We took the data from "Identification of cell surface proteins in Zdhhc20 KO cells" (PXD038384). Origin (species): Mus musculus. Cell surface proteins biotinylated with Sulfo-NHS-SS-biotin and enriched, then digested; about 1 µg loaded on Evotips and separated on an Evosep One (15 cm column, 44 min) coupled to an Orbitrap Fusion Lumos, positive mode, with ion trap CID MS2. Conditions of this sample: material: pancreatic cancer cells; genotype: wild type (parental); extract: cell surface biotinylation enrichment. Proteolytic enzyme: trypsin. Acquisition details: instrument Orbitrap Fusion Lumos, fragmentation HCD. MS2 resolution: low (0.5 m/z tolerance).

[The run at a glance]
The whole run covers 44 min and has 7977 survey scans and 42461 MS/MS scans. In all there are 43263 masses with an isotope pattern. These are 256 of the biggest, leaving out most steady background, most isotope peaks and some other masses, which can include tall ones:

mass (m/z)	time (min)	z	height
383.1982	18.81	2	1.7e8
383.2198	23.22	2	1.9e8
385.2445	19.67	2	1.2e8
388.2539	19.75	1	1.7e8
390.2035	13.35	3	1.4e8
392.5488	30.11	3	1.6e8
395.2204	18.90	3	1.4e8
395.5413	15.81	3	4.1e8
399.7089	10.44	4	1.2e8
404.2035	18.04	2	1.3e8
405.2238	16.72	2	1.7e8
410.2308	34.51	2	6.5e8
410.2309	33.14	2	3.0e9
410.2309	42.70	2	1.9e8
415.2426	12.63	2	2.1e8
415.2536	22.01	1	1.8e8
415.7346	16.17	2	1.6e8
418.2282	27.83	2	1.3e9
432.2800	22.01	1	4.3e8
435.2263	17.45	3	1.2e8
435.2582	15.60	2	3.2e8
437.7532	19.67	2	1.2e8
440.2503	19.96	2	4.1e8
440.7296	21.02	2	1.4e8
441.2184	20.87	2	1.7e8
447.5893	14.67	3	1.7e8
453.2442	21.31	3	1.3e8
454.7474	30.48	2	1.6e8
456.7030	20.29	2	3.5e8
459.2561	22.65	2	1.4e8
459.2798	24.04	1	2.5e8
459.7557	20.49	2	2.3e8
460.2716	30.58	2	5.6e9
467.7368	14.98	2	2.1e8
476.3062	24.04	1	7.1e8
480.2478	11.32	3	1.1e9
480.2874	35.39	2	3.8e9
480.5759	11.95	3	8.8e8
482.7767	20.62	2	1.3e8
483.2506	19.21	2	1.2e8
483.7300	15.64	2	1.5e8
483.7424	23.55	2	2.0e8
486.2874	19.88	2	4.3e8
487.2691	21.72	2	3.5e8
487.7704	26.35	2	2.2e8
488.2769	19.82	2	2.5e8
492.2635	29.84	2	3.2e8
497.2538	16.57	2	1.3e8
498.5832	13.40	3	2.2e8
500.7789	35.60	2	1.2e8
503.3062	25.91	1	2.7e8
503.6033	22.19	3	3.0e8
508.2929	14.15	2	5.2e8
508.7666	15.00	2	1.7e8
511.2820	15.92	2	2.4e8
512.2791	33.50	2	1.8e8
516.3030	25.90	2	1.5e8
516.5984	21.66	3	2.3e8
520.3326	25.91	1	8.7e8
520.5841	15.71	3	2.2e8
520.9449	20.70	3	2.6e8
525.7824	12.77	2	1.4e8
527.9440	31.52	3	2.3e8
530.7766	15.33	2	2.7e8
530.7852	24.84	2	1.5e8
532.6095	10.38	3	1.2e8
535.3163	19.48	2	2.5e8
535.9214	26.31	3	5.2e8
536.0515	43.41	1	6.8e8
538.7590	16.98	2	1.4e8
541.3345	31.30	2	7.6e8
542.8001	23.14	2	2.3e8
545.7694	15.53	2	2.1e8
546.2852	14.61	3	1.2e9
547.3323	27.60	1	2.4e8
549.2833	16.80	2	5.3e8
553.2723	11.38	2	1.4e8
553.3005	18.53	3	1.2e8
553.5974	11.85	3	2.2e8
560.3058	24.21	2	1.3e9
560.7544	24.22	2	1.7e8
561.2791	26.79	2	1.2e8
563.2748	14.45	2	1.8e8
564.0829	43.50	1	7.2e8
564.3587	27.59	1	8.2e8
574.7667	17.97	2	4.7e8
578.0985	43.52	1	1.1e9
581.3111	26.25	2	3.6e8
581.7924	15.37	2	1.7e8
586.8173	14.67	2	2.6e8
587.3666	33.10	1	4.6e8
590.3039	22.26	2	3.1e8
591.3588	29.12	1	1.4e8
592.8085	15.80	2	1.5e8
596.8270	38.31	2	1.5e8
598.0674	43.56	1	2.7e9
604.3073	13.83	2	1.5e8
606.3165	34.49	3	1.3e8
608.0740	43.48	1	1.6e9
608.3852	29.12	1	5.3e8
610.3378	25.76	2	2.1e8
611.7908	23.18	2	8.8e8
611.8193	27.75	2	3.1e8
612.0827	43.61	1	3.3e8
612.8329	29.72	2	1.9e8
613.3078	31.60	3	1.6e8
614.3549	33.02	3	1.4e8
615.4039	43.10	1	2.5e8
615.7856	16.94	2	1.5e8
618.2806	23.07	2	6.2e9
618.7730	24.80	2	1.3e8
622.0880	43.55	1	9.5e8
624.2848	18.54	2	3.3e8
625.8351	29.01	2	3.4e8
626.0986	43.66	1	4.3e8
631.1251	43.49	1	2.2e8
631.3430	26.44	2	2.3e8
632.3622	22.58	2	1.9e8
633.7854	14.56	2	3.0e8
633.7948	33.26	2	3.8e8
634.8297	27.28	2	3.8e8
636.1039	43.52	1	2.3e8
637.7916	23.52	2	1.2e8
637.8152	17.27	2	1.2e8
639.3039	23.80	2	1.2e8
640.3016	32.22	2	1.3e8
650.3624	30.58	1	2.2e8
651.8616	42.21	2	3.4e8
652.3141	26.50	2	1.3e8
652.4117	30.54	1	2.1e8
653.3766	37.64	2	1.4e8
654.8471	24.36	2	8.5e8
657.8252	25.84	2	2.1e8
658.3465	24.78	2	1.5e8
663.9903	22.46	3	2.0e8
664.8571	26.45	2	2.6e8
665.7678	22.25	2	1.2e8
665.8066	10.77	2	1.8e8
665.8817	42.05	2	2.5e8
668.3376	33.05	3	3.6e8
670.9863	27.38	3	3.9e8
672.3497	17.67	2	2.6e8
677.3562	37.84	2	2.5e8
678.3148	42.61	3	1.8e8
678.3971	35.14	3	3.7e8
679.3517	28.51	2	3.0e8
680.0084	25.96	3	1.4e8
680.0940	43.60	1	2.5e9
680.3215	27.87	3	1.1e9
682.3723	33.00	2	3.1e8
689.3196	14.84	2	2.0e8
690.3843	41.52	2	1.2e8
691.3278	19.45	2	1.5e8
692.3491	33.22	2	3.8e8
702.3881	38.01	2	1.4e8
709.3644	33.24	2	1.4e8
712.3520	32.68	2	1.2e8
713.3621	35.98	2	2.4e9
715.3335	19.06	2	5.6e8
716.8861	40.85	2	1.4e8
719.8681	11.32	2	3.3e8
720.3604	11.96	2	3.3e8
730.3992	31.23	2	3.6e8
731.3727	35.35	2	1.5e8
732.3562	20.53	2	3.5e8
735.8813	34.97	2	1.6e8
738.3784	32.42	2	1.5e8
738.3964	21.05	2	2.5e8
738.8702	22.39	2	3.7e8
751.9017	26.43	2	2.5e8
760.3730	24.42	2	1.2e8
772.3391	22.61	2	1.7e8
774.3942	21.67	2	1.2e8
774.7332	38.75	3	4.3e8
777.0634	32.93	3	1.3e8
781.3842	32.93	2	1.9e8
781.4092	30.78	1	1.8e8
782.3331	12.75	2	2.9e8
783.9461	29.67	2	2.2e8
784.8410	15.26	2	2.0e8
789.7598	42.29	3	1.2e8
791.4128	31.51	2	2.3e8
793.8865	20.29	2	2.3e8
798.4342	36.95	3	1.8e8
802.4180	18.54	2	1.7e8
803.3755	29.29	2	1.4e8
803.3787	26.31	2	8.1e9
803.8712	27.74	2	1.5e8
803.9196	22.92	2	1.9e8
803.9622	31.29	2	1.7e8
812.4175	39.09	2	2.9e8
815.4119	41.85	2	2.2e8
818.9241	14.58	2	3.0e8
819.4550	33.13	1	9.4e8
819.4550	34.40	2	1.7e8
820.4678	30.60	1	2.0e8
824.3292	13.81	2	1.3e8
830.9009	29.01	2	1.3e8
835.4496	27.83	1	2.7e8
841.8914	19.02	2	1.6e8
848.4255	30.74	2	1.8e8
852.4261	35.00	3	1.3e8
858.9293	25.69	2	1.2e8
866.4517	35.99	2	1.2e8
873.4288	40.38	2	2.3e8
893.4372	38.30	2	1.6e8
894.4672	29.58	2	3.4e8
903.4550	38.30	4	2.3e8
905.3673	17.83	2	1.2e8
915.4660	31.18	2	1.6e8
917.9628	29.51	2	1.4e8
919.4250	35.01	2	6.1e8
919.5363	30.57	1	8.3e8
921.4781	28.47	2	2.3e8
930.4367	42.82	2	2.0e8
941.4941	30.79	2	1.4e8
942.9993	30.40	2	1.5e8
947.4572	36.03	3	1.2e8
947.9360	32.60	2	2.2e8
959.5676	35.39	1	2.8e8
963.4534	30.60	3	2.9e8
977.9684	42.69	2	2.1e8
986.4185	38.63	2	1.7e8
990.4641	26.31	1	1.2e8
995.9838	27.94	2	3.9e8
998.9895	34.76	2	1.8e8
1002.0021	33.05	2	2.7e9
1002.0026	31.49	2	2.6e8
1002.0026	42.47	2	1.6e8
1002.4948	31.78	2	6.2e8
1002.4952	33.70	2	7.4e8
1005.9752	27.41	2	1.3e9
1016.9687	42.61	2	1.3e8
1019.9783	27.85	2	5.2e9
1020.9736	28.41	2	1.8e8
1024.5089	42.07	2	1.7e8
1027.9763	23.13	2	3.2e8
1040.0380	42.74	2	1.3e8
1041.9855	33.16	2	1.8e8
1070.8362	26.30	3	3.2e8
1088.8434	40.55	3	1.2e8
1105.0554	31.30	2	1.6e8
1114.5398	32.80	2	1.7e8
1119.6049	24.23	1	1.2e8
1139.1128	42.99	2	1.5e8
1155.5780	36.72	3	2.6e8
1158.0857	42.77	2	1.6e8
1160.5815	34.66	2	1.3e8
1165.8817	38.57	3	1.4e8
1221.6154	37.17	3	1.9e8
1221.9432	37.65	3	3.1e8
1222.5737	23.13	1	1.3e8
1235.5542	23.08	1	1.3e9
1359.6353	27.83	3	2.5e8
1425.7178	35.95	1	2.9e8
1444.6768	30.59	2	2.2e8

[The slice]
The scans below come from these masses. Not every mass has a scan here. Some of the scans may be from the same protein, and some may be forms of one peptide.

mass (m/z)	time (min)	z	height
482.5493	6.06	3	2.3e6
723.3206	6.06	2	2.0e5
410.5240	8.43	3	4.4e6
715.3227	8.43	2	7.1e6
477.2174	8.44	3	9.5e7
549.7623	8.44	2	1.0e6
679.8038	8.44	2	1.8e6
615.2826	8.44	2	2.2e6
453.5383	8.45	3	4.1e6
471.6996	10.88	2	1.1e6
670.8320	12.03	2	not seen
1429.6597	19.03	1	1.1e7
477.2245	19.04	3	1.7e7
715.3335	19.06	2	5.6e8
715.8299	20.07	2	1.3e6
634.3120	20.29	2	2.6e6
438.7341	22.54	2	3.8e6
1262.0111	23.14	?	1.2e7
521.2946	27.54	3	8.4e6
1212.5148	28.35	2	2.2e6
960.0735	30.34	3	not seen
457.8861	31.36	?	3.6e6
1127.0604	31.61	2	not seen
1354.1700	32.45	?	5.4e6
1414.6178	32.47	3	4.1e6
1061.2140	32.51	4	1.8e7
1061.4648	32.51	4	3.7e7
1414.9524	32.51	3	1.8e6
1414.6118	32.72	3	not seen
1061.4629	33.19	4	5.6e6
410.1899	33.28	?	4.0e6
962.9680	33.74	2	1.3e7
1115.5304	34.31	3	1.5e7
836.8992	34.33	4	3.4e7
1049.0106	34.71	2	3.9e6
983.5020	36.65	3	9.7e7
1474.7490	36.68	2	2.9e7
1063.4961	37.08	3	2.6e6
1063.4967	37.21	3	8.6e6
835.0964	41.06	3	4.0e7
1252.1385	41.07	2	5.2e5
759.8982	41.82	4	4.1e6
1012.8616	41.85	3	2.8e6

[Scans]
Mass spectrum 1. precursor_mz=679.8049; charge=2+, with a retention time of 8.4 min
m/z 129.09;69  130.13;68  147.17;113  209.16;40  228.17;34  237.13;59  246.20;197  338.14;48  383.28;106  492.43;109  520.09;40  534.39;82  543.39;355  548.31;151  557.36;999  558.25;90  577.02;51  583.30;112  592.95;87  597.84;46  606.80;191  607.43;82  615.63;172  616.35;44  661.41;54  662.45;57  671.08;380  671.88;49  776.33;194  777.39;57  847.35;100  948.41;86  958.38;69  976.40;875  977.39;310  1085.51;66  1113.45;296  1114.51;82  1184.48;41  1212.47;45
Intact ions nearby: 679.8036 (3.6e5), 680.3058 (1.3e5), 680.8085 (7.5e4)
Suggested sequence: EMDREDAEHVK (confidence 0.99)
Fragment matches:
ion	m/z
y1-H2O+	129.09
y1+	147.17
y2-H2O+	228.17
y2+	246.20
y3+	383.28
y8++	492.43
b9-H2O++	548.31
b9++	557.36
y5+	583.30
y10++	615.63
b5+	661.41
p-H2O++	671.08
b6+	776.33
b6+ isotope	777.39
b7+	847.35
a8+	948.41
b8-H2O+	958.38
b8+	976.40
b8+ isotope	977.39
a9+	1085.51
b9+	1113.45
b9+ isotope	1114.51
a10+	1184.48

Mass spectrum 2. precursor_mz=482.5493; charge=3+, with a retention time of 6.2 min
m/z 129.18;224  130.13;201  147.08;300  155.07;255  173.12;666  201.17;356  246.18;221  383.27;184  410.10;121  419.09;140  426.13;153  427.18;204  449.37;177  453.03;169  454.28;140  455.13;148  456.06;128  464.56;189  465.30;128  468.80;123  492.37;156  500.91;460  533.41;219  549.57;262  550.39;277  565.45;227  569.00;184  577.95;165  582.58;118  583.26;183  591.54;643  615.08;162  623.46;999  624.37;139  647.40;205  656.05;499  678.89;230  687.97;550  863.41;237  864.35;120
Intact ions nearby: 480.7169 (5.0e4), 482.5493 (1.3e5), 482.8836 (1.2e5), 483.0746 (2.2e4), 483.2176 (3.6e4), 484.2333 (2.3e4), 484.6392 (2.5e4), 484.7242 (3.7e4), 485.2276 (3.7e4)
Compared with scan 1, this peptide measures about 87.03 Da heavier. Recurring here: scan 1's y1+, y2+, y3+, y5+ and y8++. Moved by the same mass: scan 1's b6+ to 863.41 (b7+ here).
Suggested sequence: AEM(+15.99)DREDAEHVK (confidence 0.99)
Fragment matches:
ion	m/z
y1-H2O+	129.18
y1+	147.08
a2+	173.12
b2+	201.17
y2+	246.18
y3+	383.27
y8++	492.37
y5+	583.26
y10++	623.46
y11++	687.97
b7+	863.41
b7+ isotope	864.35

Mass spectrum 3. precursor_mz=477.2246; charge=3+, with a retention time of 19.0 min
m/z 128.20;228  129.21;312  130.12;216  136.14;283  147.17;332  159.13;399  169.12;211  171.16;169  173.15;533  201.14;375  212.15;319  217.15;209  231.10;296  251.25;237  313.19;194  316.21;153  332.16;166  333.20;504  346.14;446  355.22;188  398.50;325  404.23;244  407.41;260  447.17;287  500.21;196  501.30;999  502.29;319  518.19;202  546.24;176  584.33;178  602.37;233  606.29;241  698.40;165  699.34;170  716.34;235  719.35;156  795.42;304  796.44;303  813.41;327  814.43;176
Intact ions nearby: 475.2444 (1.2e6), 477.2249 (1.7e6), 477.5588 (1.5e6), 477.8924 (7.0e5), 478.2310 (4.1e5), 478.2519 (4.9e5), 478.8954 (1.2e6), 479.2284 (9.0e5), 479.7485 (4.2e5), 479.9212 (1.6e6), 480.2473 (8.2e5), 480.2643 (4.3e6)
Suggested sequence: VTDDDAPNTPAWK (confidence 0.99)
Fragment matches:
ion	m/z
y1-H2O+	129.21
y1+	147.17
imm(W)	159.13
a2+	173.15
b2+	201.14
y4++	251.25
b3+ or y2-NH3+	316.21
y2+	333.20
y3+	404.23
y7++	407.41
y9++	500.21
y4+	501.30
y4+ isotope	502.29
a5+	518.19
b5+	546.24
y5-H2O+	584.33
y5+	602.37
y11-H2O++	606.29
y6-H2O+	698.40
y6-NH3+	699.34
y6+	716.34
y7+	813.41
y7+ isotope	814.43

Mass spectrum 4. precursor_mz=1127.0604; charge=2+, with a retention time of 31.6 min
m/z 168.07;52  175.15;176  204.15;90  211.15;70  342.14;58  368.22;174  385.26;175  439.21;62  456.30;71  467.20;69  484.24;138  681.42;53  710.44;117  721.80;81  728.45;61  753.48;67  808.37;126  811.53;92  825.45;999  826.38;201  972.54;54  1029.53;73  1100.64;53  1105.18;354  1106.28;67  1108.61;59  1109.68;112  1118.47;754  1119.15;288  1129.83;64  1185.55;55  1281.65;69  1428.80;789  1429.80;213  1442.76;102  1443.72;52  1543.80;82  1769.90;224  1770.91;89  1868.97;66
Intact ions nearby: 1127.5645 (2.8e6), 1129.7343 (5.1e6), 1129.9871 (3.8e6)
Suggested sequence: RVEVPEDFGVGQEITSYTAR (confidence 0.90)
Fragment matches:
ion	m/z
y1+	175.15
b3-NH3+	368.22
b3+	385.26
a4+	456.30
b4-NH3+	467.20
b4+	484.24
y6-NH3+	681.42
b6+	710.44
b13++	721.80
b7-NH3+	808.37
y7+	811.53
b7+	825.45
b7+ isotope	826.38
b8+	972.54
b9+	1029.53
a10+	1100.64
y10-NH3+	1108.61
p-H2O++	1118.47
b11+	1185.55
y12+	1281.65
y13+	1428.80
y13+ isotope	1429.80
b13+	1442.76
b13+ isotope	1443.72
y14+	1543.80
y16+	1769.90
y16+ isotope	1770.91
y17+	1868.97

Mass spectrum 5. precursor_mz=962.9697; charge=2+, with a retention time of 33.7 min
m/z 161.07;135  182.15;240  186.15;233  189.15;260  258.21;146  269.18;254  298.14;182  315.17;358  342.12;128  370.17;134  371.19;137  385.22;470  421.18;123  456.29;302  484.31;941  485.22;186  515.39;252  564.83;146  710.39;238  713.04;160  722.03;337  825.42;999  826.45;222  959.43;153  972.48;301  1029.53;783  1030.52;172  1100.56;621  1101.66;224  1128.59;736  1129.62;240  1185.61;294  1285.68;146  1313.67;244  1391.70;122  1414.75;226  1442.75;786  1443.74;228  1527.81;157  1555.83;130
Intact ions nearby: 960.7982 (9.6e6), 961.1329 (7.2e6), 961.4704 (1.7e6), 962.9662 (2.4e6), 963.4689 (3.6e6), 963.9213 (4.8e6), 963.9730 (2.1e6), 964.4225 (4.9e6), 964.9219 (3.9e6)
Relative to scan 4, this peptide measures about 328.18 Da lighter. Shared peaks include that scan's b4+, b6+, b7+, b8+, b9+, b11+, b13+ and b13++. Shifted by that mass: that scan's y13+ to 1100.56 (y10+ here).
Suggested sequence: RVEVPEDFGVGQEITSY (confidence 0.99)
Fragment matches:
ion	m/z
y1+	182.15
y2+	269.18
y3+	370.17
b3+	385.22
a4+	456.29
b4+	484.31
b4+ isotope	485.22
b9++	515.39
b10++	564.83
b6+	710.39
b13++	722.03
b7+	825.42
b7+ isotope	826.45
b8+	972.48
b9+	1029.53
b9+ isotope	1030.52
y10+	1100.56
y10+ isotope	1101.66
b10+	1128.59
b10+ isotope	1129.62
b11+	1185.61
a12+	1285.68
b12+	1313.67
a13+	1414.75
b13+	1442.75
b13+ isotope	1443.74
a14+	1527.81
b14+	1555.83

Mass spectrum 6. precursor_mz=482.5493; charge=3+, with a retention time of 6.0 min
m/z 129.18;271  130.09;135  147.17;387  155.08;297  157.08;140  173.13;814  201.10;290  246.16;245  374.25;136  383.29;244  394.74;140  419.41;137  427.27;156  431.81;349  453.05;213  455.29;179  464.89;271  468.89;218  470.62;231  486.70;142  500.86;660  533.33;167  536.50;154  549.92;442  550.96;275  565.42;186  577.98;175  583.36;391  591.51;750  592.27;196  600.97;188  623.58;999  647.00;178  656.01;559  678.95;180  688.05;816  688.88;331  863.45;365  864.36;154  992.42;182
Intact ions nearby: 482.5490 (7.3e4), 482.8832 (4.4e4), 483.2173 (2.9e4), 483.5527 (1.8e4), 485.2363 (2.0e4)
The same precursor as scan 2 and at about the same time. The peaks in common include scan 2's b2+, b7+, y1+, y2+, y3+, y5+, y10++ and y11++.
Suggested sequence: AEM(+15.99)DREDAEHVK (confidence 0.99)
Fragment matches:
ion	m/z
y1-H2O+	129.18
y1+	147.17
a2+	173.13
b2+	201.10
y2+	246.16
y3+	383.29
y9++	549.92
y5-H2O+	565.42
y5+	583.36
b10++	600.97
y10++	623.58
y11-H2O++	678.95
y11++	688.05
b7+	863.45
b7+ isotope	864.36

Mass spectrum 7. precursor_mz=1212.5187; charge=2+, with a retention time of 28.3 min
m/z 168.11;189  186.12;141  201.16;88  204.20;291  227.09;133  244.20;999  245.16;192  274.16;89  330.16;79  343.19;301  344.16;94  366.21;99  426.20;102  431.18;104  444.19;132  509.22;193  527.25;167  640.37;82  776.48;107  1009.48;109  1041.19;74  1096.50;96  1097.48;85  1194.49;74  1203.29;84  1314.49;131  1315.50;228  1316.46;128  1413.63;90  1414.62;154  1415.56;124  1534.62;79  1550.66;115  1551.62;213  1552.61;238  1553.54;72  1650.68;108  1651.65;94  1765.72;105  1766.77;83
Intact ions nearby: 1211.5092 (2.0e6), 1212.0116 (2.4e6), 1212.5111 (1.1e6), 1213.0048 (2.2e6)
Suggested sequence: DQVTTLDVHVCDCEGTVNNCMK (confidence 0.90)
Fragment matches:
ion	m/z
b2-NH3+	227.09
b2+	244.20
b3+	343.19
b4-H2O+	426.20
b4+	444.19
b5-H2O+	527.25
b6-H2O+	640.37
b9+	1009.48
b11-NH3+	1194.49
p-H2O++	1203.29
y12+	1316.46
y13+	1415.56
y14-H2O+	1534.62
y14+	1552.61
y14+ isotope	1553.54
y15+	1651.65

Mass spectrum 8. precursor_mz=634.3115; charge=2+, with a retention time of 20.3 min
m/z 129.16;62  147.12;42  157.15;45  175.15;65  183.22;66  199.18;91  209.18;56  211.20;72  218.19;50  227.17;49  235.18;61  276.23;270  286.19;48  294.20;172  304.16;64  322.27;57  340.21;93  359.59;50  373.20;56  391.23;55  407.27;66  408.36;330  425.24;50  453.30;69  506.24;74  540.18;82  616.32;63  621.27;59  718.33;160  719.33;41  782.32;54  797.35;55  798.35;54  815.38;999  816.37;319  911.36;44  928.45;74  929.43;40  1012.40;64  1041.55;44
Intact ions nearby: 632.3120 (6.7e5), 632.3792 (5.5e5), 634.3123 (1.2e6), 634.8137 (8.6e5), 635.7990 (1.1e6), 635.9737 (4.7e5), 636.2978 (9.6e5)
Suggested sequence: EPLLPPDDDTR (confidence 0.99)
Fragment matches:
ion	m/z
y1-H2O+	157.15
y1+	175.15
a2+	199.18
b2-H2O+	209.18
b2+	227.17
y2+	276.23
b3-H2O+	322.27
b3+	340.21
y6++	359.59
y3-H2O+	373.20
y3+	391.23
y7++	408.36
a4+	425.24
b4+	453.30
y4+	506.24
y5+	621.27
y6+	718.33
y6+ isotope	719.33
y7-H2O+	797.35
y7+	815.38
y7+ isotope	816.37
y8-NH3+	911.36
y8+	928.45
y8+ isotope	929.43
y9+	1041.55

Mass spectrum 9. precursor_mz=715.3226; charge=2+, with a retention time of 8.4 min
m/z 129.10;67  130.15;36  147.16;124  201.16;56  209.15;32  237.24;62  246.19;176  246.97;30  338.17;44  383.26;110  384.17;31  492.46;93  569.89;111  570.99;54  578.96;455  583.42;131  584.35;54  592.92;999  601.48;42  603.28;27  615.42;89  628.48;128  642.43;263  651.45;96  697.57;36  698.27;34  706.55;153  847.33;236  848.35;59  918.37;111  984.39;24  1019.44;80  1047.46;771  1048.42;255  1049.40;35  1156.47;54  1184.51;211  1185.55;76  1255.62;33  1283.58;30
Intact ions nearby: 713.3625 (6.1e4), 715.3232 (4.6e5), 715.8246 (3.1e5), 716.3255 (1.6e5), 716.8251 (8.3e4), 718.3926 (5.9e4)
Compared with scan 2, this peptide measures about 16.00 Da lighter. Shared peaks include scan 2's b2+, y1+, y2+, y3+, y5+ and y8++. Moved by the same mass, divided by the ion's charge: that scan's b7+ to 847.33, y10++ to 615.42.
Suggested sequence: AEMDREDAEHVK (confidence 0.99)
Fragment matches:
ion	m/z
y1-H2O+	129.10
y1+	147.16
b2+	201.16
y2+	246.19
y3+	383.26
y3+ isotope	384.17
y8++	492.46
y5+	583.42
y5+ isotope	584.35
b10++	592.92
b5+	603.28
y10++	615.42
b11++	642.43
y6+	698.27
p-H2O++	706.55
b7+	847.33
b7+ isotope	848.35
b8+	918.37
a9+	1019.44
b9+	1047.46
b9+ isotope	1048.42
a10+	1156.47
b10+	1184.51
b10+ isotope	1185.55
a11+	1255.62
b11+	1283.58

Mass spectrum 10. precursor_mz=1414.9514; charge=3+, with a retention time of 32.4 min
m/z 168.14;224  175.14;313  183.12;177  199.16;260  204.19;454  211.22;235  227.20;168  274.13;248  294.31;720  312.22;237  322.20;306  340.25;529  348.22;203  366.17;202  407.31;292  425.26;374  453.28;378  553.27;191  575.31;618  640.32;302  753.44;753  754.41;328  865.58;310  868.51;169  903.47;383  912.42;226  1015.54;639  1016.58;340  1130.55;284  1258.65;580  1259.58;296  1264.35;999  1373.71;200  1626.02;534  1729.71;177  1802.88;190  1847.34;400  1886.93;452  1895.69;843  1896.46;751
Suggested sequence: EPLLPPDDDTRDNVYYYDEEGGGEEDQDFDLSQLHR as its M+1 isotope (confidence 0.70); alternatively EPLLPPDDDTRDN(+0.98)VYYYDEEGGGEEDQDFDLSQLHR (confidence 0.10); alternatively something else (confidence 0.20)
Fragment matches under the best match:
ion	m/z
y1+	175.14
a2+	199.16
b2+	227.20
y2+	312.22
b3-H2O+	322.20
b3+	340.25
y3-H2O+	407.31
y3+	425.26
b4+	453.28
y4+	553.27
y5+	640.32
y6+	753.44
y6+ isotope	754.41
y7+	868.51
y8+	1015.54
y8+ isotope	1016.58
y9+	1130.55
y10+	1258.65
y10+ isotope	1259.58
y11+	1373.71
y27++	1626.02
y16+	1802.88
y32++	1895.69

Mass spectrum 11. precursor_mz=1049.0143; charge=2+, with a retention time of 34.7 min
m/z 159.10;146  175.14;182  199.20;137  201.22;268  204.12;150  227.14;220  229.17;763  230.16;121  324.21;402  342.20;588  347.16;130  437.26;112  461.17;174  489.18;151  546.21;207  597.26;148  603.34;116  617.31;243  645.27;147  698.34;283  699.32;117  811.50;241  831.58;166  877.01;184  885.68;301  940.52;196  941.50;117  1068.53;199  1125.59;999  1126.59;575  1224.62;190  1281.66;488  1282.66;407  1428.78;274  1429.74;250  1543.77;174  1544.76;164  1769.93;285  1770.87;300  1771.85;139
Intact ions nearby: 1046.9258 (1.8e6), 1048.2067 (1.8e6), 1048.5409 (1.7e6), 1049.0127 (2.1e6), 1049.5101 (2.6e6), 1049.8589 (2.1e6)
Relative to scan 4, the neutral mass is about 156.09 Da lighter. Recurring here: scan 4's y1+, y7+, y12+, y13+, y14+ and y16+. Moved by the same mass: scan 4's b3+ to 229.17 (b2+ here).
Suggested sequence: VEVPEDFGVGQEITSYTAR (confidence 0.99)
Fragment matches:
ion	m/z
y1+	175.14
a2+	201.22
b2+	229.17
y3+	347.16
y5+	597.26
y6+	698.34
y6+ isotope	699.32
y7+	811.50
y16++	885.68
y8+	940.52
y8+ isotope	941.50
y9+	1068.53
y10+	1125.59
y10+ isotope	1126.59
y11+	1224.62
y12+	1281.66
y12+ isotope	1282.66
y13+	1428.78
y13+ isotope	1429.74
y14+	1543.77
y14+ isotope	1544.76
y16+	1769.93
y16+ isotope	1770.87

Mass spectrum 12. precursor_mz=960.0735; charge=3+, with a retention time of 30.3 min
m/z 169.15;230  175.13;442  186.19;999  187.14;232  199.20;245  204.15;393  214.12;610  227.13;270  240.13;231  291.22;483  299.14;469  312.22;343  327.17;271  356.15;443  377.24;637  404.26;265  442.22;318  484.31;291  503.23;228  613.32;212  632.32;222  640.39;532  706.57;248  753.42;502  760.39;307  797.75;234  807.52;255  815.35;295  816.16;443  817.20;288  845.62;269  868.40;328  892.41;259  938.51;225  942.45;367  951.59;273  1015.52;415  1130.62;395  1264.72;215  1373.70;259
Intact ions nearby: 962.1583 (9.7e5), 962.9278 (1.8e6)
Suggested sequence: NVYYYDEEGGGEEDQDFDLSQLHR (confidence 0.90)
Fragment matches:
ion	m/z
y1+	175.13
a2+	186.19
b2+	214.12
y2+	312.22
b3+ or y6++	377.24
y5+	640.39
y6+	753.42
y13-H2O++	807.52
y13++	816.16
y7+	868.40
y8+	1015.52
y9+	1130.62
y11+	1373.70

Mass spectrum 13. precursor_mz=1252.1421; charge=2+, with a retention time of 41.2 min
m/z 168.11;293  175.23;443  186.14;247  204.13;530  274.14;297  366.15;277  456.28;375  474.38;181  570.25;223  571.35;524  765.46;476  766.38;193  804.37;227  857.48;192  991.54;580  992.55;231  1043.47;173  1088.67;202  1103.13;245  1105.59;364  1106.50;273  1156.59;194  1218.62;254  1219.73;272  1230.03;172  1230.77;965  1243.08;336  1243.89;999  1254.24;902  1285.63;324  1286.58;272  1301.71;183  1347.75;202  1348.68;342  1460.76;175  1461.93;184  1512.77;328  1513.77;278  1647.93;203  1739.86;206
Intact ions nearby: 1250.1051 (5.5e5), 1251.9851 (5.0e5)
Suggested sequence: IWRDTANWLEINPETGAIFTR (confidence 0.99)
Fragment matches:
ion	m/z
y1+	175.23
b3+	456.28
b4+	571.35
y7+	765.46
y7+ isotope	766.38
b7+	857.48
y9+	991.54
y9+ isotope	992.55
b8+	1043.47
y10+	1105.59
y10+ isotope	1106.50
b9+	1156.59
y11+	1218.62
p-H2O++	1243.08
b10+	1285.63
b10+ isotope	1286.58
y12+	1347.75
y13+	1460.76
y13+ isotope	1461.93
b12+	1512.77
b12+ isotope	1513.77

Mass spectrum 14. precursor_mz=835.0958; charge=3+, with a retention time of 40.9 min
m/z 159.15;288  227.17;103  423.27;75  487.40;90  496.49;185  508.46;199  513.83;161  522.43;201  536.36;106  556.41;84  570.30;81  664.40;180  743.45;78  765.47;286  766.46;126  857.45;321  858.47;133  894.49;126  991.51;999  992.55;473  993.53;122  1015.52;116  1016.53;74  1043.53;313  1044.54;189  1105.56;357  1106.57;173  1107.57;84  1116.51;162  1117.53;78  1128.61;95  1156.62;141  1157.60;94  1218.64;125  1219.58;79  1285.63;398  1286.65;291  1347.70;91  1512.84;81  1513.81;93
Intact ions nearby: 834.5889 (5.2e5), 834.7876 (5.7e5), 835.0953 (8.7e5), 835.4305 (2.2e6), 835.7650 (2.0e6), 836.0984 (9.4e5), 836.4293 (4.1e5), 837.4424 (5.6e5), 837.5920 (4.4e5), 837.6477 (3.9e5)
Same neutral mass as scan 13, in a different charge state and at about the same time. Recurring here: that scan's b9+, b10+, b12+, y7+, y9+, y10+, y11+ and y12+.
Suggested sequence: IWRDTANWLEINPETGAIFTR (confidence 0.99)
Fragment matches:
ion	m/z
imm(W)	159.15
y3+	423.27
y9++	496.49
b8++	522.43
y4+	536.36
y6+	664.40
b6+	743.45
y7+	765.47
y7+ isotope	766.46
b7+	857.45
b7+ isotope	858.47
y8+	894.49
y9+	991.51
y9+ isotope	992.55
a8+ or y18-H2O++	1015.52
b8+	1043.53
b8+ isotope	1044.54
y10+	1105.56
y10+ isotope	1106.57
a9+	1128.61
b9+	1156.62
b9+ isotope	1157.60
y11+	1218.64
y11+ isotope	1219.58
b10+	1285.63
b10+ isotope	1286.65
y12+	1347.70
b12+	1512.84
b12+ isotope	1513.81

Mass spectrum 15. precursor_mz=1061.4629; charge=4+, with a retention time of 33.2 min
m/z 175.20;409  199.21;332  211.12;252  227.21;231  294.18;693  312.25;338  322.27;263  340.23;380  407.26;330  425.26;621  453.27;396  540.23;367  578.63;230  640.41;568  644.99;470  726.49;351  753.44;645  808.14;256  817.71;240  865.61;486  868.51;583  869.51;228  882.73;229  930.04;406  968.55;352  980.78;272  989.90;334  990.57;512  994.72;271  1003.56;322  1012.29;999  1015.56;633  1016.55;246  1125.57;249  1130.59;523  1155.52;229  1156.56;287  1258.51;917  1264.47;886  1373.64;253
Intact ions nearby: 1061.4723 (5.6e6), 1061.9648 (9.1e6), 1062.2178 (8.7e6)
Suggested sequence: EPLLPPDDDTRDNVYYYDEEGGGEEDQDFDLSQLHR as its M+1 isotope (confidence 0.75); alternatively EPLLPPDDDTRDN(+0.98)VYYYDEEGGGEEDQDFDLSQLHR (confidence 0.15); alternatively something else (confidence 0.10)
Fragment matches under the best match:
ion	m/z
y1+	175.20
a2+	199.21
b2+	227.21
y2-H2O+	294.18
y2+	312.25
b3-H2O+	322.27
b3+	340.23
y3-H2O+	407.26
y3+	425.26
b4+	453.27
y5+	640.41
y6+	753.44
y7+	868.51
y7+ isotope	869.51
y8+	1015.56
y8+ isotope	1016.55
y9+	1130.59
y10+	1258.51
y11+	1373.64

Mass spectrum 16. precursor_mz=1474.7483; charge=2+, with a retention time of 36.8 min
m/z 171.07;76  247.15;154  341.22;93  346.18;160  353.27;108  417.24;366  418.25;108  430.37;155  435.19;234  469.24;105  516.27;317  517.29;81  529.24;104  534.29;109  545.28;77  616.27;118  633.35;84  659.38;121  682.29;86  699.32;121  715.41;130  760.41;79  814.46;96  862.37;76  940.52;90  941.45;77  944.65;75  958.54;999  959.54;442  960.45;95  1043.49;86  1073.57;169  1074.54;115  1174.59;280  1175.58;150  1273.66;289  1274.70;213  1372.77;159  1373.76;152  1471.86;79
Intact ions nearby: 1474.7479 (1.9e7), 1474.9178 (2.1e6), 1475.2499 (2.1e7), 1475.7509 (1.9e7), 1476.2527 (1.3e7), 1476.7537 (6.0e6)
Suggested sequence: AVYTVVNDPDQQFVVVTDPTTNDGILK (confidence 0.99)
Fragment matches:
ion	m/z
b2+	171.07
b4-H2O+	417.24
b4-H2O+ isotope	418.25
y4+	430.37
b4+	435.19
b5-H2O+	516.27
b5-H2O+ isotope	517.29
b5+	534.29
y5+	545.28
b6+	633.35
y6+	659.38
y7+	760.41
b8+	862.37
y9-H2O+	940.52
y9+	958.54
y10+	1073.57
b10+	1074.54
y11+	1174.59
y11+ isotope	1175.58
y12+	1273.66
y12+ isotope	1274.70
y13+	1372.77
y13+ isotope	1373.76
y14+	1471.86

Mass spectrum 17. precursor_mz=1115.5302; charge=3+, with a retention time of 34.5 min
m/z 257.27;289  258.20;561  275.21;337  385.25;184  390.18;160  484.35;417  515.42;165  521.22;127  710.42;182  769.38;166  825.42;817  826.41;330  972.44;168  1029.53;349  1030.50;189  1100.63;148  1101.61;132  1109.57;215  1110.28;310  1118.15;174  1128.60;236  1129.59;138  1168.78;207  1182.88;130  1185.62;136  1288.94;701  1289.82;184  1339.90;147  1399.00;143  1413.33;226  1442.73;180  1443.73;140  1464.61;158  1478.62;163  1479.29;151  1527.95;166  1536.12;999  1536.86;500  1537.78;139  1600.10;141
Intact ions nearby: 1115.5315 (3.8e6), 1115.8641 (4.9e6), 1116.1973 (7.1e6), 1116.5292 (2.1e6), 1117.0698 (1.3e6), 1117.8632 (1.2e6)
Compared with scan 4, this peptide measures about 1091.46 Da heavier. Shared peaks include scan 4's b3+, b4+, b6+, b7+, b8+, b9+, b11+ and b13+.
Suggested sequence: RVEVPEDFGVGQEITSYTAREPDTFMDQK (confidence 0.99)
Fragment matches:
ion	m/z
y2-H2O+	257.27
y2-NH3+	258.20
y2+	275.21
b3+	385.25
y3+	390.18
b4+	484.35
b9++	515.42
y4+	521.22
b6+	710.42
y6+	769.38
b7+	825.42
b7+ isotope	826.41
b8+	972.44
b9+	1029.53
b9+ isotope	1030.50
a10+ or y19-NH3++	1100.63
b20++	1118.15
b10+	1128.60
b10+ isotope	1129.59
b21++	1182.88
b11+	1185.62
b23++	1288.94
b13+	1442.73
b13+ isotope	1443.73
b26++	1478.62
b27++	1536.12
b28++	1600.10

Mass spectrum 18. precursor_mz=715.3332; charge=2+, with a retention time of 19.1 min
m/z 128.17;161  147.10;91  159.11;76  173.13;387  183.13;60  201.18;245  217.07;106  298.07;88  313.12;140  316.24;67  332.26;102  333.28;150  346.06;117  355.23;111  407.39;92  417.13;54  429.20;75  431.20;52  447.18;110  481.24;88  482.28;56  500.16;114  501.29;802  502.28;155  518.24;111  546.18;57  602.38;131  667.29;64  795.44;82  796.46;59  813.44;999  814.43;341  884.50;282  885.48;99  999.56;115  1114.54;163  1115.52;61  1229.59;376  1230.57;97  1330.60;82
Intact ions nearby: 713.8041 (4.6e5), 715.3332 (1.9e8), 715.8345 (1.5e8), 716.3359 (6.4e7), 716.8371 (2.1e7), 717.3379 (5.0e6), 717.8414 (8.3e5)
Same neutral mass as scan 3, in a different charge state and at about the same time. Recurring here: scan 3's b5+, y1+, y2+, y4+, y5+, y7+, y7++ and y9++.
Suggested sequence: VTDDDAPNTPAWK (confidence 0.99)
Fragment matches:
ion	m/z
y1+	147.10
imm(W)	159.11
a2+	173.13
b2-H2O+	183.13
b2+	201.18
b3-H2O+	298.07
y2+	333.28
y7++	407.39
b4+	431.20
y9++	500.16
y4+	501.29
y4+ isotope	502.28
a5+	518.24
b5+	546.18
y5+	602.38
y7-H2O+	795.44
y7+	813.44
y7+ isotope	814.43
y8+	884.50
y8+ isotope	885.48
y9+	999.56
y10+	1114.54
y10+ isotope	1115.52
y11+	1229.59
y11+ isotope	1230.57
y12+	1330.60

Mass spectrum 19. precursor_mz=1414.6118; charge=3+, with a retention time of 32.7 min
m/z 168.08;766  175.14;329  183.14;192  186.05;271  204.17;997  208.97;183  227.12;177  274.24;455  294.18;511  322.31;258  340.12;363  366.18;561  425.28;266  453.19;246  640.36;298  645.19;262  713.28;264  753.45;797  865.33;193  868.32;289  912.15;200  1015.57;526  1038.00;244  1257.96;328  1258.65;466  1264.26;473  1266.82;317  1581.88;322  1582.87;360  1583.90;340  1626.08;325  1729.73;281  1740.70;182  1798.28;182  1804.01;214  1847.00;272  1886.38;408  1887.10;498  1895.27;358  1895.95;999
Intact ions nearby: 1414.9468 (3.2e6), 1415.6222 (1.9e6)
Relative to scan 12, the neutral mass is about 1363.61 Da heavier. Recurring here: that scan's y1+, y5+, y6+, y7+ and y8+.
Suggested sequence: EPLLPPDDDTRDNVYYYDEEGGGEEDQDFDLSQLHR (confidence 0.90)
Fragment matches:
ion	m/z
y1+	175.14
b2-H2O+	208.97
b2+	227.12
y2-H2O+	294.18
b3-H2O+	322.31
b3+	340.12
y3+	425.28
b4+	453.19
y5+	640.36
y6+	753.45
y7+	868.32
y8+	1015.57
y10+	1258.65
y32+++	1264.26
y27++	1626.08
y29++ or b15+	1740.70
y30++	1798.28
y31++	1847.00
y32-H2O++	1886.38
y32++	1895.27

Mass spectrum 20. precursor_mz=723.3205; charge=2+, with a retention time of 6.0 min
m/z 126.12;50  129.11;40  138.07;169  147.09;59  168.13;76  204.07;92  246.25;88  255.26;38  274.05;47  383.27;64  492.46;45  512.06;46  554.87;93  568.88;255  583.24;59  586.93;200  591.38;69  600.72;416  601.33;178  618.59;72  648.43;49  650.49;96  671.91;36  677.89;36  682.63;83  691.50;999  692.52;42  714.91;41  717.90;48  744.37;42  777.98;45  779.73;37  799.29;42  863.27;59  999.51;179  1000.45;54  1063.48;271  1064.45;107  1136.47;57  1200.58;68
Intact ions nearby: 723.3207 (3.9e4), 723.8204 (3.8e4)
The same neutral mass as scan 2, in a different charge state and at about the same time. Recurring here: scan 2's b7+, y1+, y2+, y3+, y5+ and y8++.
Suggested sequence: AEM(+15.99)DREDAEHVK (confidence 0.99)
Fragment matches:
ion	m/z
y1-H2O+	129.11
y1+	147.09
y2+	246.25
y3+	383.27
y8++	492.46
y5+	583.24
a5+	591.38
b10++	600.72
b5-H2O+	601.33
b11++	650.49
b7+	863.27
b9+	1063.48
b9+ isotope	1064.45
b10+	1200.58

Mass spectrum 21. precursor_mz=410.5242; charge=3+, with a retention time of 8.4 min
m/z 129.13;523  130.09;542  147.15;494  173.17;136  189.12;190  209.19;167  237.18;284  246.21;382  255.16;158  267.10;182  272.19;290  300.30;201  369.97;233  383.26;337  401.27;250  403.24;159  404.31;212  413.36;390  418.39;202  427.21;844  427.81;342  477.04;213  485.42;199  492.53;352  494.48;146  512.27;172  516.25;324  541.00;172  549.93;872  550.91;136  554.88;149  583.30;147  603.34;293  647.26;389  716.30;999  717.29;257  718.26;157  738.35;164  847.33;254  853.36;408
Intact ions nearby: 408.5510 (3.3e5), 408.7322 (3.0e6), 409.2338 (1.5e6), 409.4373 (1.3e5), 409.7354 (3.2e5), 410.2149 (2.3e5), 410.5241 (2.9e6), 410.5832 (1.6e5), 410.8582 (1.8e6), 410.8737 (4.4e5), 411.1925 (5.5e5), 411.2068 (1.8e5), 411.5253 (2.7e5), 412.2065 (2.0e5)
Against scan 1, the neutral mass is about 129.04 Da lighter. The two peak together, so the shorter may have broken off the longer in the ion source. Recurring here: that scan's y1+, y2+, y3+ and y5+. Shifted by that mass: scan 1's b6+ to 647.26 (b5+ here), b8+ to 847.33 (b7+ here).
Suggested sequence: MDREDAEHVK (confidence 0.99)
Fragment matches:
ion	m/z
y1-H2O+	129.13
y1-NH3+	130.09
y1+	147.15
y2+	246.21
b4++	267.10
y3+	383.26
b3+	403.24
y8++ or b8++	492.53
y4+	512.27
y9-H2O++	541.00
y9++	549.93
y5+	583.30
b5+	647.26
b7+	847.33

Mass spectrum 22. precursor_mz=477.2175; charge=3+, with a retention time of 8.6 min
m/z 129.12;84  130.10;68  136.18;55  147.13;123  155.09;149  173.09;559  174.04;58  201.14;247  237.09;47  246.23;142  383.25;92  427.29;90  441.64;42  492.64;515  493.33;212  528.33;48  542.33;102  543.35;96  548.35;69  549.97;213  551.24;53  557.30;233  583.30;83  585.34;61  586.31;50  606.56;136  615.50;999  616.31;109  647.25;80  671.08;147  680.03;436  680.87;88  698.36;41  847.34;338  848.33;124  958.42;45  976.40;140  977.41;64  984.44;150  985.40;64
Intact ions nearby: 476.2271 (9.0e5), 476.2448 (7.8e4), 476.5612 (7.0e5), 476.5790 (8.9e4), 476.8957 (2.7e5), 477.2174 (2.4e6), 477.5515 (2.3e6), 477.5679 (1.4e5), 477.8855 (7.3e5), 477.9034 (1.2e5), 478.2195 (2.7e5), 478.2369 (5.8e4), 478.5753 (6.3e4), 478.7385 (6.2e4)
Same neutral mass as scan 9, at another charge and at about the same time. Recurring here: that scan's b7+, y1+, y2+, y3+, y5+, y6+, y8++ and y10++.
Suggested sequence: AEMDREDAEHVK (confidence 0.99)
Fragment matches:
ion	m/z
y1-H2O+	129.12
y1+	147.13
a2+	173.09
b2+	201.14
y2+	246.23
y3+	383.25
y8++	492.64
y9++	549.97
y5+	583.30
b5-H2O+	585.34
y10++	615.50
y11++	680.03
y6+	698.36
b7+	847.34
b7+ isotope	848.33

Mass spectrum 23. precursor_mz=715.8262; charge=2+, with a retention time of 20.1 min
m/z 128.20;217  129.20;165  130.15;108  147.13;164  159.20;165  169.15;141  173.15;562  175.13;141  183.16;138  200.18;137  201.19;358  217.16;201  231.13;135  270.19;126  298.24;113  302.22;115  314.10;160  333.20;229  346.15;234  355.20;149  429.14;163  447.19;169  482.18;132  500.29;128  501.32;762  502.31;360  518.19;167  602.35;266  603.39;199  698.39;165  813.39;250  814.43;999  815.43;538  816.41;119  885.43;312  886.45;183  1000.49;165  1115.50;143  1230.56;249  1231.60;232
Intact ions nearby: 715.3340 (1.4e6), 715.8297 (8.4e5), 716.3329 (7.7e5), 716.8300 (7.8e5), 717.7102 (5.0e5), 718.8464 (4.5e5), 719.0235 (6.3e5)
Compared with scan 3, this peptide measures about 0.99 Da heavier. The peaks in common include scan 3's b2+, y1+, y2+, y4+ and y5+.
Suggested sequence: VTDDDAPN(+0.98)TPAWK (confidence 0.85); alternatively something else (confidence 0.15)
Fragment matches:
ion	m/z
y1+	147.13
imm(W)	159.20
a2+	173.15
b2-H2O+	183.16
b2+	201.19
b3-H2O+	298.24
y2+	333.20
y4+	501.32
a5+	518.19
y5+	602.35
y7+	814.43
y7+ isotope	815.43
y8+	885.43
y8+ isotope	886.45
y9+	1000.49
y10+	1115.50
y11+	1230.56
y11+ isotope	1231.60

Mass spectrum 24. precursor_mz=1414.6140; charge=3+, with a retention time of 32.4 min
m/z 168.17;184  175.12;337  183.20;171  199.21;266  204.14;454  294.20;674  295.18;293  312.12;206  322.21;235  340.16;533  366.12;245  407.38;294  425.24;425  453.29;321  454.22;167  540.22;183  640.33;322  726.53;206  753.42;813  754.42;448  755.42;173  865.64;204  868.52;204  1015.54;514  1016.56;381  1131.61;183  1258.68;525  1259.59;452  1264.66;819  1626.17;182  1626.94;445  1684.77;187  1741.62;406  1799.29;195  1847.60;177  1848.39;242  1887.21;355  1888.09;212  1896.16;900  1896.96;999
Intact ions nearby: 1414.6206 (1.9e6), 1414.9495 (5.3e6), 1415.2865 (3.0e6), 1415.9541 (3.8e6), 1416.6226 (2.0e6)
The same precursor as scan 19 and at about the same time. Shared peaks include scan 19's y1+, y3+, y5+, y6+, y7+, y8+, y10+ and y27++.
Suggested sequence: EPLLPPDDDTRDNVYYYDEEGGGEEDQDFDLSQLHR (confidence 0.90)
Fragment matches:
ion	m/z
y1+	175.12
a2+	199.21
y2-H2O+	294.20
y2+	312.12
b3-H2O+	322.21
b3+	340.16
y3-H2O+	407.38
y3+	425.24
b4+	453.29
y5+	640.33
y6+	753.42
y6+ isotope	754.42
y7+	868.52
y8+	1015.54
y8+ isotope	1016.56
y10+	1258.68
y10+ isotope	1259.59
y27++	1626.17

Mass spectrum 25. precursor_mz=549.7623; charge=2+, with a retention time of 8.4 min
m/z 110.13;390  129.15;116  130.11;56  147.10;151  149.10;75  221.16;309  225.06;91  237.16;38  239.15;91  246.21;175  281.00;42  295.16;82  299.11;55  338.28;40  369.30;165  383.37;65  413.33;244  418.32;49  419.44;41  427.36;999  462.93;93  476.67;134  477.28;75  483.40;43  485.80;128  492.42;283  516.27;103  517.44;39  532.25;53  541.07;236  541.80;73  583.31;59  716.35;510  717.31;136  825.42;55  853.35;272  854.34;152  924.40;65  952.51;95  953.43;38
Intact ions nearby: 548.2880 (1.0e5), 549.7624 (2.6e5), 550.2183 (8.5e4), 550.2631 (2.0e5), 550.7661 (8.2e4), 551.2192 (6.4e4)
Relative to scan 21, this peptide measures about 131.04 Da lighter. The two peak together, so the shorter may have broken off the longer in the ion source. The peaks in common include that scan's y1+, y2+, y3+ and y5+. Moved by the same mass: scan 21's b5+ to 516.27 (b4+ here), b7+ to 716.35 (b6+ here).
Suggested sequence: DREDAEHVK (confidence 0.99)
Fragment matches:
ion	m/z
imm(H)	110.13
y1-H2O+	129.15
y1+	147.10
y2+	246.21
y3+	383.37
b7++	427.36
b8++	476.67
y8-H2O++	483.40
y8++	492.42
b4+	516.27
b4+ isotope	517.44
p-H2O++	541.07
y5+	583.31
b6+	716.35
b6+ isotope	717.31
a7+	825.42
b7+	853.35
b7+ isotope	854.34
a8+	924.40
b8+	952.51
b8+ isotope	953.43

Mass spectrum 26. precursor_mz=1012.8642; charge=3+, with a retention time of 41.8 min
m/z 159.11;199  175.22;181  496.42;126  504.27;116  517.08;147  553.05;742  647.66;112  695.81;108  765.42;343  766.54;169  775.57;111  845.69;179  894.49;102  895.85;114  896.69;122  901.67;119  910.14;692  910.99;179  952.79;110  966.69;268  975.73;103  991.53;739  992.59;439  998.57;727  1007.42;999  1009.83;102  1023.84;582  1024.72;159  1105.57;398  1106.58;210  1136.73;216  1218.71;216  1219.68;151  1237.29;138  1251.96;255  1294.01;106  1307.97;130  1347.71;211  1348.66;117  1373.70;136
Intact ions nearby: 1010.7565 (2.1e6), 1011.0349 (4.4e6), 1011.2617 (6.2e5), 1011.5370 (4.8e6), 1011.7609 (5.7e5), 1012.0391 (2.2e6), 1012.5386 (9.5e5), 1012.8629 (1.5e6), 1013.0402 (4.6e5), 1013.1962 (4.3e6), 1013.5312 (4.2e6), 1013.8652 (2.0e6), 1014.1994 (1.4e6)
Compared with scan 13, this peptide measures about 533.30 Da heavier. The peaks in common include scan 13's y1+, y7+, y9+, y10+, y11+ and y12+.
Suggested sequence: ITYRIWRDTANWLEINPETGAIFTR (confidence 0.99)
Fragment matches:
ion	m/z
imm(W)	159.11
y1+	175.22
y9++	496.42
b8++	553.05
b11++	695.81
y7+	765.42
y7+ isotope	766.54
b13++	845.69
y8+	894.49
b14++	910.14
b15++	966.69
y9+	991.53
y9+ isotope	992.59
b16++	1023.84
y10+	1105.57
y10+ isotope	1106.58
b18++	1136.73
y11+	1218.71
y11+ isotope	1219.68
y21++	1251.96
b22++	1307.97
y12+	1347.71
y12+ isotope	1348.66
b11-NH3+	1373.70

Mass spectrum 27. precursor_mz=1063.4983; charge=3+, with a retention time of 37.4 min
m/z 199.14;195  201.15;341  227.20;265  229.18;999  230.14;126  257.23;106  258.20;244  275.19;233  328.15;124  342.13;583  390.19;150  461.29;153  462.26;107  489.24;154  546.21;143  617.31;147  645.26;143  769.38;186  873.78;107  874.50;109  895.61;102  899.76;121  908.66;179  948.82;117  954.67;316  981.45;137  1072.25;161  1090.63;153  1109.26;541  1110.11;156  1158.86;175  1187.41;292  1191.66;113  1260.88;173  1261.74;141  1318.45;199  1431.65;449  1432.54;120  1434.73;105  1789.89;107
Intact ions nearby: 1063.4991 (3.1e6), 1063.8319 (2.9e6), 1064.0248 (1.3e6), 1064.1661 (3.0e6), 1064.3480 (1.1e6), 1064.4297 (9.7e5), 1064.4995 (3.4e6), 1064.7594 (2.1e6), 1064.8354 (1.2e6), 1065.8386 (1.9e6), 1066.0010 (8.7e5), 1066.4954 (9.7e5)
Compared with scan 17, this peptide measures about 156.10 Da lighter. Shared peaks include scan 17's y2+, y3+ and y6+. Shifted by that mass: that scan's b3+ to 229.18 (b2+ here), b4+ to 328.15 (b3+ here).
Suggested sequence: VEVPEDFGVGQEITSYTAREPDTFMDQK (confidence 0.90)
Fragment matches:
ion	m/z
a2+	201.15
b2+	229.18
y2-H2O+	257.23
y2-NH3+	258.20
y2+	275.19
b3+	328.15
y3+	390.19
y6+	769.38
y15++	895.61
y25+++	954.67
y8+	981.45
y19++	1109.26
y20++	1158.86
y21++	1187.41
y22++	1260.88
y23++	1318.45
y25++	1431.65
y15+	1789.89

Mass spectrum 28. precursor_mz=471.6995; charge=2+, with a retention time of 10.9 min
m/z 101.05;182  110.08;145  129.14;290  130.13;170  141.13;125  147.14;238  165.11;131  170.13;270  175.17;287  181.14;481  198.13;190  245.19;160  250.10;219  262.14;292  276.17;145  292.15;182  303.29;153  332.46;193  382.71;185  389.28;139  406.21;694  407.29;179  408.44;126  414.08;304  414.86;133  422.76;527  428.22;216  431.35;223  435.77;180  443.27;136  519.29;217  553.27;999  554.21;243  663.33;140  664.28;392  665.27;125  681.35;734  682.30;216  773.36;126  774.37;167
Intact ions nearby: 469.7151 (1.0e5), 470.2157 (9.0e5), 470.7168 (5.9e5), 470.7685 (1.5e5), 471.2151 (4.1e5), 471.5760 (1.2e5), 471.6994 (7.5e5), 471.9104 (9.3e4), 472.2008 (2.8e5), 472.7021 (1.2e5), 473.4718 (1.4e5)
Suggested sequence: NM(+15.99)QFCQR (confidence 0.99)
Fragment matches:
ion	m/z
y1+	175.17
b2-NH3+	245.19
b2+	262.14
y2+	303.29
y3+	406.21
y3+ isotope	407.29
b4-H2O+	519.29
y4+	553.27
y4+ isotope	554.21
y5-NH3+	664.28
y5-NH3+ isotope	665.27
y5+	681.35
y5+ isotope	682.30

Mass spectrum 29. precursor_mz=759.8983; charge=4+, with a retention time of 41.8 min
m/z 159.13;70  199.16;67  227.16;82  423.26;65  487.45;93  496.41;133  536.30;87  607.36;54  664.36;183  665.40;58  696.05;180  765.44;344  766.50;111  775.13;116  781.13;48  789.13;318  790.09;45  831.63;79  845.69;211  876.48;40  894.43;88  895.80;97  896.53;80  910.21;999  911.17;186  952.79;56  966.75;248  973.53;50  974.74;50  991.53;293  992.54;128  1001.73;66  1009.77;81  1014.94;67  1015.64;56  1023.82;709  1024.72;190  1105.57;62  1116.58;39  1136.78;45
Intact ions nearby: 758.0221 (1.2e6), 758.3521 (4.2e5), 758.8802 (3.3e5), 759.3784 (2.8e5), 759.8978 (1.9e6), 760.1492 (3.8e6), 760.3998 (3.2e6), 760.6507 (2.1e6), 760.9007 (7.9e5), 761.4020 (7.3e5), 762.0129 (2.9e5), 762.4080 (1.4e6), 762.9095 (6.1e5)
Same neutral mass as scan 26, in a different charge state and at about the same time. Shared peaks include scan 26's b14++, b16++, b18++, y7+, y8+, y9+, y9++ and y10+.
Suggested sequence: ITYRIWRDTANWLEINPETGAIFTR (confidence 0.99)
Fragment matches:
ion	m/z
imm(W)	159.13
y3+	423.26
y9++	496.41
y4+	536.30
y5+	607.36
y6+	664.36
b11++	696.05
y7+	765.44
y7+ isotope	766.50
b12++	789.13
b13++	845.69
y8-H2O+	876.48
y8+	894.43
b14++	910.21
b15++ or y17++	966.75
y9-H2O+	973.53
y9+	991.53
y9+ isotope	992.54
y18-H2O++	1015.64
b16++	1023.82
y10+	1105.57
b18++	1136.78

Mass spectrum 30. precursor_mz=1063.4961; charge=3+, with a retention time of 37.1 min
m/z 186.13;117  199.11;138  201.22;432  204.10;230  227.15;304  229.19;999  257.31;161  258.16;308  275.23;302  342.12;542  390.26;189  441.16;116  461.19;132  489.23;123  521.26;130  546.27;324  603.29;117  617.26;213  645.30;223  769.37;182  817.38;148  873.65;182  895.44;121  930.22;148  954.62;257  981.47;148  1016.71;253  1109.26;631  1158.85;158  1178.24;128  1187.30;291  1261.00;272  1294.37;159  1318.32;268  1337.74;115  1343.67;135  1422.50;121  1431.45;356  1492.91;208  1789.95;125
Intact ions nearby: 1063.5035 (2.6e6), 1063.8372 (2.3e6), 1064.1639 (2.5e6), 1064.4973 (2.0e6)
Same precursor as scan 27 and at about the same time. Shared peaks include scan 27's y8+, y15+, y15++, y19++, y20++, y21++, y23++ and y25++.
Suggested sequence: VEVPEDFGVGQEITSYTAREPDTFMDQK (confidence 0.99)
Fragment matches:
ion	m/z
a2+	201.22
b2+	229.19
y2-H2O+	257.31
y2-NH3+	258.16
y2+	275.23
y3+	390.26
y4+	521.26
y6+	769.37
y15++	895.44
y25+++ or b9-H2O+	954.62
y8+	981.47
y17++	1016.71
y19++	1109.26
y20++	1158.85
y21-H2O++	1178.24
y21++	1187.30
b23++ or y22++	1261.00
y23++	1318.32
y11+	1337.74
y25++	1431.45
y15+	1789.95

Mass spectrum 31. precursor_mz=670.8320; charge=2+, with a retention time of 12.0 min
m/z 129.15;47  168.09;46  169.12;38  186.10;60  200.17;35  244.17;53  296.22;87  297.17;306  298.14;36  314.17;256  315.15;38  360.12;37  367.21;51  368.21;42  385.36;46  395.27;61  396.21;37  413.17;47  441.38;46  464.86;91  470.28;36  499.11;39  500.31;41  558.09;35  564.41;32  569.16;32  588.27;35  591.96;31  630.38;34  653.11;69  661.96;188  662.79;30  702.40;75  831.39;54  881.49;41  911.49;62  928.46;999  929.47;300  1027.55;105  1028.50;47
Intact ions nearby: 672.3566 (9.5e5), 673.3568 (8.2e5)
Suggested sequence: QGQVPENEVNAR (confidence 0.99)
Fragment matches:
ion	m/z
b2-H2O+	168.09
b2+	186.10
b3-H2O+	296.22
b3-NH3+	297.17
b3+	314.17
y3+	360.12
a4+	385.36
b4-H2O+	395.27
b4+	413.17
y8++	464.86
y5+	588.27
p-H2O++	661.96
y6+	702.40
y7+	831.39
y8-NH3+	911.49
y8+	928.46
y8+ isotope	929.47
y9+	1027.55
y9+ isotope	1028.50

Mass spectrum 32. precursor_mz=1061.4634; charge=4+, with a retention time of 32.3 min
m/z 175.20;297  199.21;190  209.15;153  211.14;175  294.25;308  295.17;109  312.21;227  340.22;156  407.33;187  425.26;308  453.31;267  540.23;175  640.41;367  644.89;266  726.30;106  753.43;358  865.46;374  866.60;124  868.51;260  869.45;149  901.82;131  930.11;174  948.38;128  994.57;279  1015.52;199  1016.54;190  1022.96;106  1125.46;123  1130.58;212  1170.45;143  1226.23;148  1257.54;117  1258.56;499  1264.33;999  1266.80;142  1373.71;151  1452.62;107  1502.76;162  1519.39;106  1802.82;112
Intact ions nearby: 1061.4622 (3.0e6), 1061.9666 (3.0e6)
Suggested sequence: EPLLPPDDDTRDNVYYYDEEGGGEEDQDFDLSQLHR as its M+1 isotope (confidence 0.80); alternatively something else (confidence 0.20)
Fragment matches:
ion	m/z
y1+	175.20
a2+	199.21
b2-H2O+	209.15
y2-H2O+	294.25
y2+	312.21
b3+	340.22
y3-H2O+	407.33
y3+	425.26
b4+	453.31
y5+	640.41
y19+++	726.30
y6+	753.43
y7+	868.51
y7+ isotope	869.45
y8+	1015.52
y9+	1130.58
y20++	1170.45
y10+	1258.56
y32+++	1264.33
y11+	1373.71
y12+	1502.76
y16+	1802.82

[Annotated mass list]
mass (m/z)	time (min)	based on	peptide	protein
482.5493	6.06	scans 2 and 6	AEM(+15.99)DREDAEHVK	Cdh1
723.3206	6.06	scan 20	AEM(+15.99)DREDAEHVK	Cdh1
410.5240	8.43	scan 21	MDREDAEHVK	Cdh1
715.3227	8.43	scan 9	AEMDREDAEHVK	Cdh1
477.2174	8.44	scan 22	AEMDREDAEHVK	Cdh1
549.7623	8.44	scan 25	DREDAEHVK	Cdh1
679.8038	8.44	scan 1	EMDREDAEHVK	Cdh1
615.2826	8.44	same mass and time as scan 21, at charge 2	MDREDAEHVK	Cdh1
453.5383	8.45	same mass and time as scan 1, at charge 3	EMDREDAEHVK	Cdh1
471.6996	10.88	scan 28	NM(+15.99)QFCQR	Cdh1
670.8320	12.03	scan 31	QGQVPENEVNAR	Cdh1
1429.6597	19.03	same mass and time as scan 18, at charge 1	VTDDDAPNTPAWK	Cdh1
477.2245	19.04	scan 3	VTDDDAPNTPAWK	Cdh1
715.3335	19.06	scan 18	VTDDDAPNTPAWK	Cdh1
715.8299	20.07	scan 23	VTDDDAPN(+0.98)TPAWK	Cdh1
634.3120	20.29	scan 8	EPLLPPDDDTR	Cdh1
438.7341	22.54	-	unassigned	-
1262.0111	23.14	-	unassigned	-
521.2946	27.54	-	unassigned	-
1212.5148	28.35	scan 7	DQVTTLDVHVCDCEGTVNNCMK	Cdh1
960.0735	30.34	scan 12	NVYYYDEEGGGEEDQDFDLSQLHR	Cdh1
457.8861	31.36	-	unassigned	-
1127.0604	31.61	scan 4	RVEVPEDFGVGQEITSYTAR	Cdh1
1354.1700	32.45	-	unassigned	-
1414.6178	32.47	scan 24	EPLLPPDDDTRDNVYYYDEEGGGEEDQDFDLSQLHR	Cdh1
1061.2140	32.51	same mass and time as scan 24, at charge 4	EPLLPPDDDTRDNVYYYDEEGGGEEDQDFDLSQLHR	Cdh1
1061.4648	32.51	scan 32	EPLLPPDDDTRDNVYYYDEEGGGEEDQDFDLSQLHR as its M+1 isotope (uncertain)	Cdh1, if the peptide is right
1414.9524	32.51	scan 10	EPLLPPDDDTRDNVYYYDEEGGGEEDQDFDLSQLHR as its M+1 isotope (modification uncertain)	Cdh1
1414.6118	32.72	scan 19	EPLLPPDDDTRDNVYYYDEEGGGEEDQDFDLSQLHR	Cdh1
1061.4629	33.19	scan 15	EPLLPPDDDTRDNVYYYDEEGGGEEDQDFDLSQLHR as its M+1 isotope (modification uncertain)	Cdh1
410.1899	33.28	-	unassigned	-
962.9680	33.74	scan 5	RVEVPEDFGVGQEITSY	Cdh1
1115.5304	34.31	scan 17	RVEVPEDFGVGQEITSYTAREPDTFMDQK	Cdh1
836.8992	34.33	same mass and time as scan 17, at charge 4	RVEVPEDFGVGQEITSYTAREPDTFMDQK	Cdh1
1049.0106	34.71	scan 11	VEVPEDFGVGQEITSYTAR	Cdh1
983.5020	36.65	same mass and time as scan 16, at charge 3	AVYTVVNDPDQQFVVVTDPTTNDGILK	Cdh1
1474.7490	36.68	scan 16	AVYTVVNDPDQQFVVVTDPTTNDGILK	Cdh1
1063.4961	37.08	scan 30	VEVPEDFGVGQEITSYTAREPDTFMDQK	Cdh1
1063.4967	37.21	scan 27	VEVPEDFGVGQEITSYTAREPDTFMDQK	Cdh1
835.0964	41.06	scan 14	IWRDTANWLEINPETGAIFTR	Cdh1
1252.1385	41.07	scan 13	IWRDTANWLEINPETGAIFTR	Cdh1
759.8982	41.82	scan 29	ITYRIWRDTANWLEINPETGAIFTR	Cdh1
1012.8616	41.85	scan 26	ITYRIWRDTANWLEINPETGAIFTR	Cdh1

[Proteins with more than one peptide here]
- Scans 1, 2, 3, 4, 5, 6, 7, 8, 9, 10, 11, 12, 13, 14, 15, 16, 17, 18, 19, 20, 21, 22, 23, 24, 25, 26, 27, 28, 29, 30 and 31: 19 peptides of Cadherin-1 (Cdh1, P09803). These scans cover residues 383-394, 400-439, 494-559, 601-607, 678-699 and 741-776 of its 884 residues. Scan 32 may belong here too.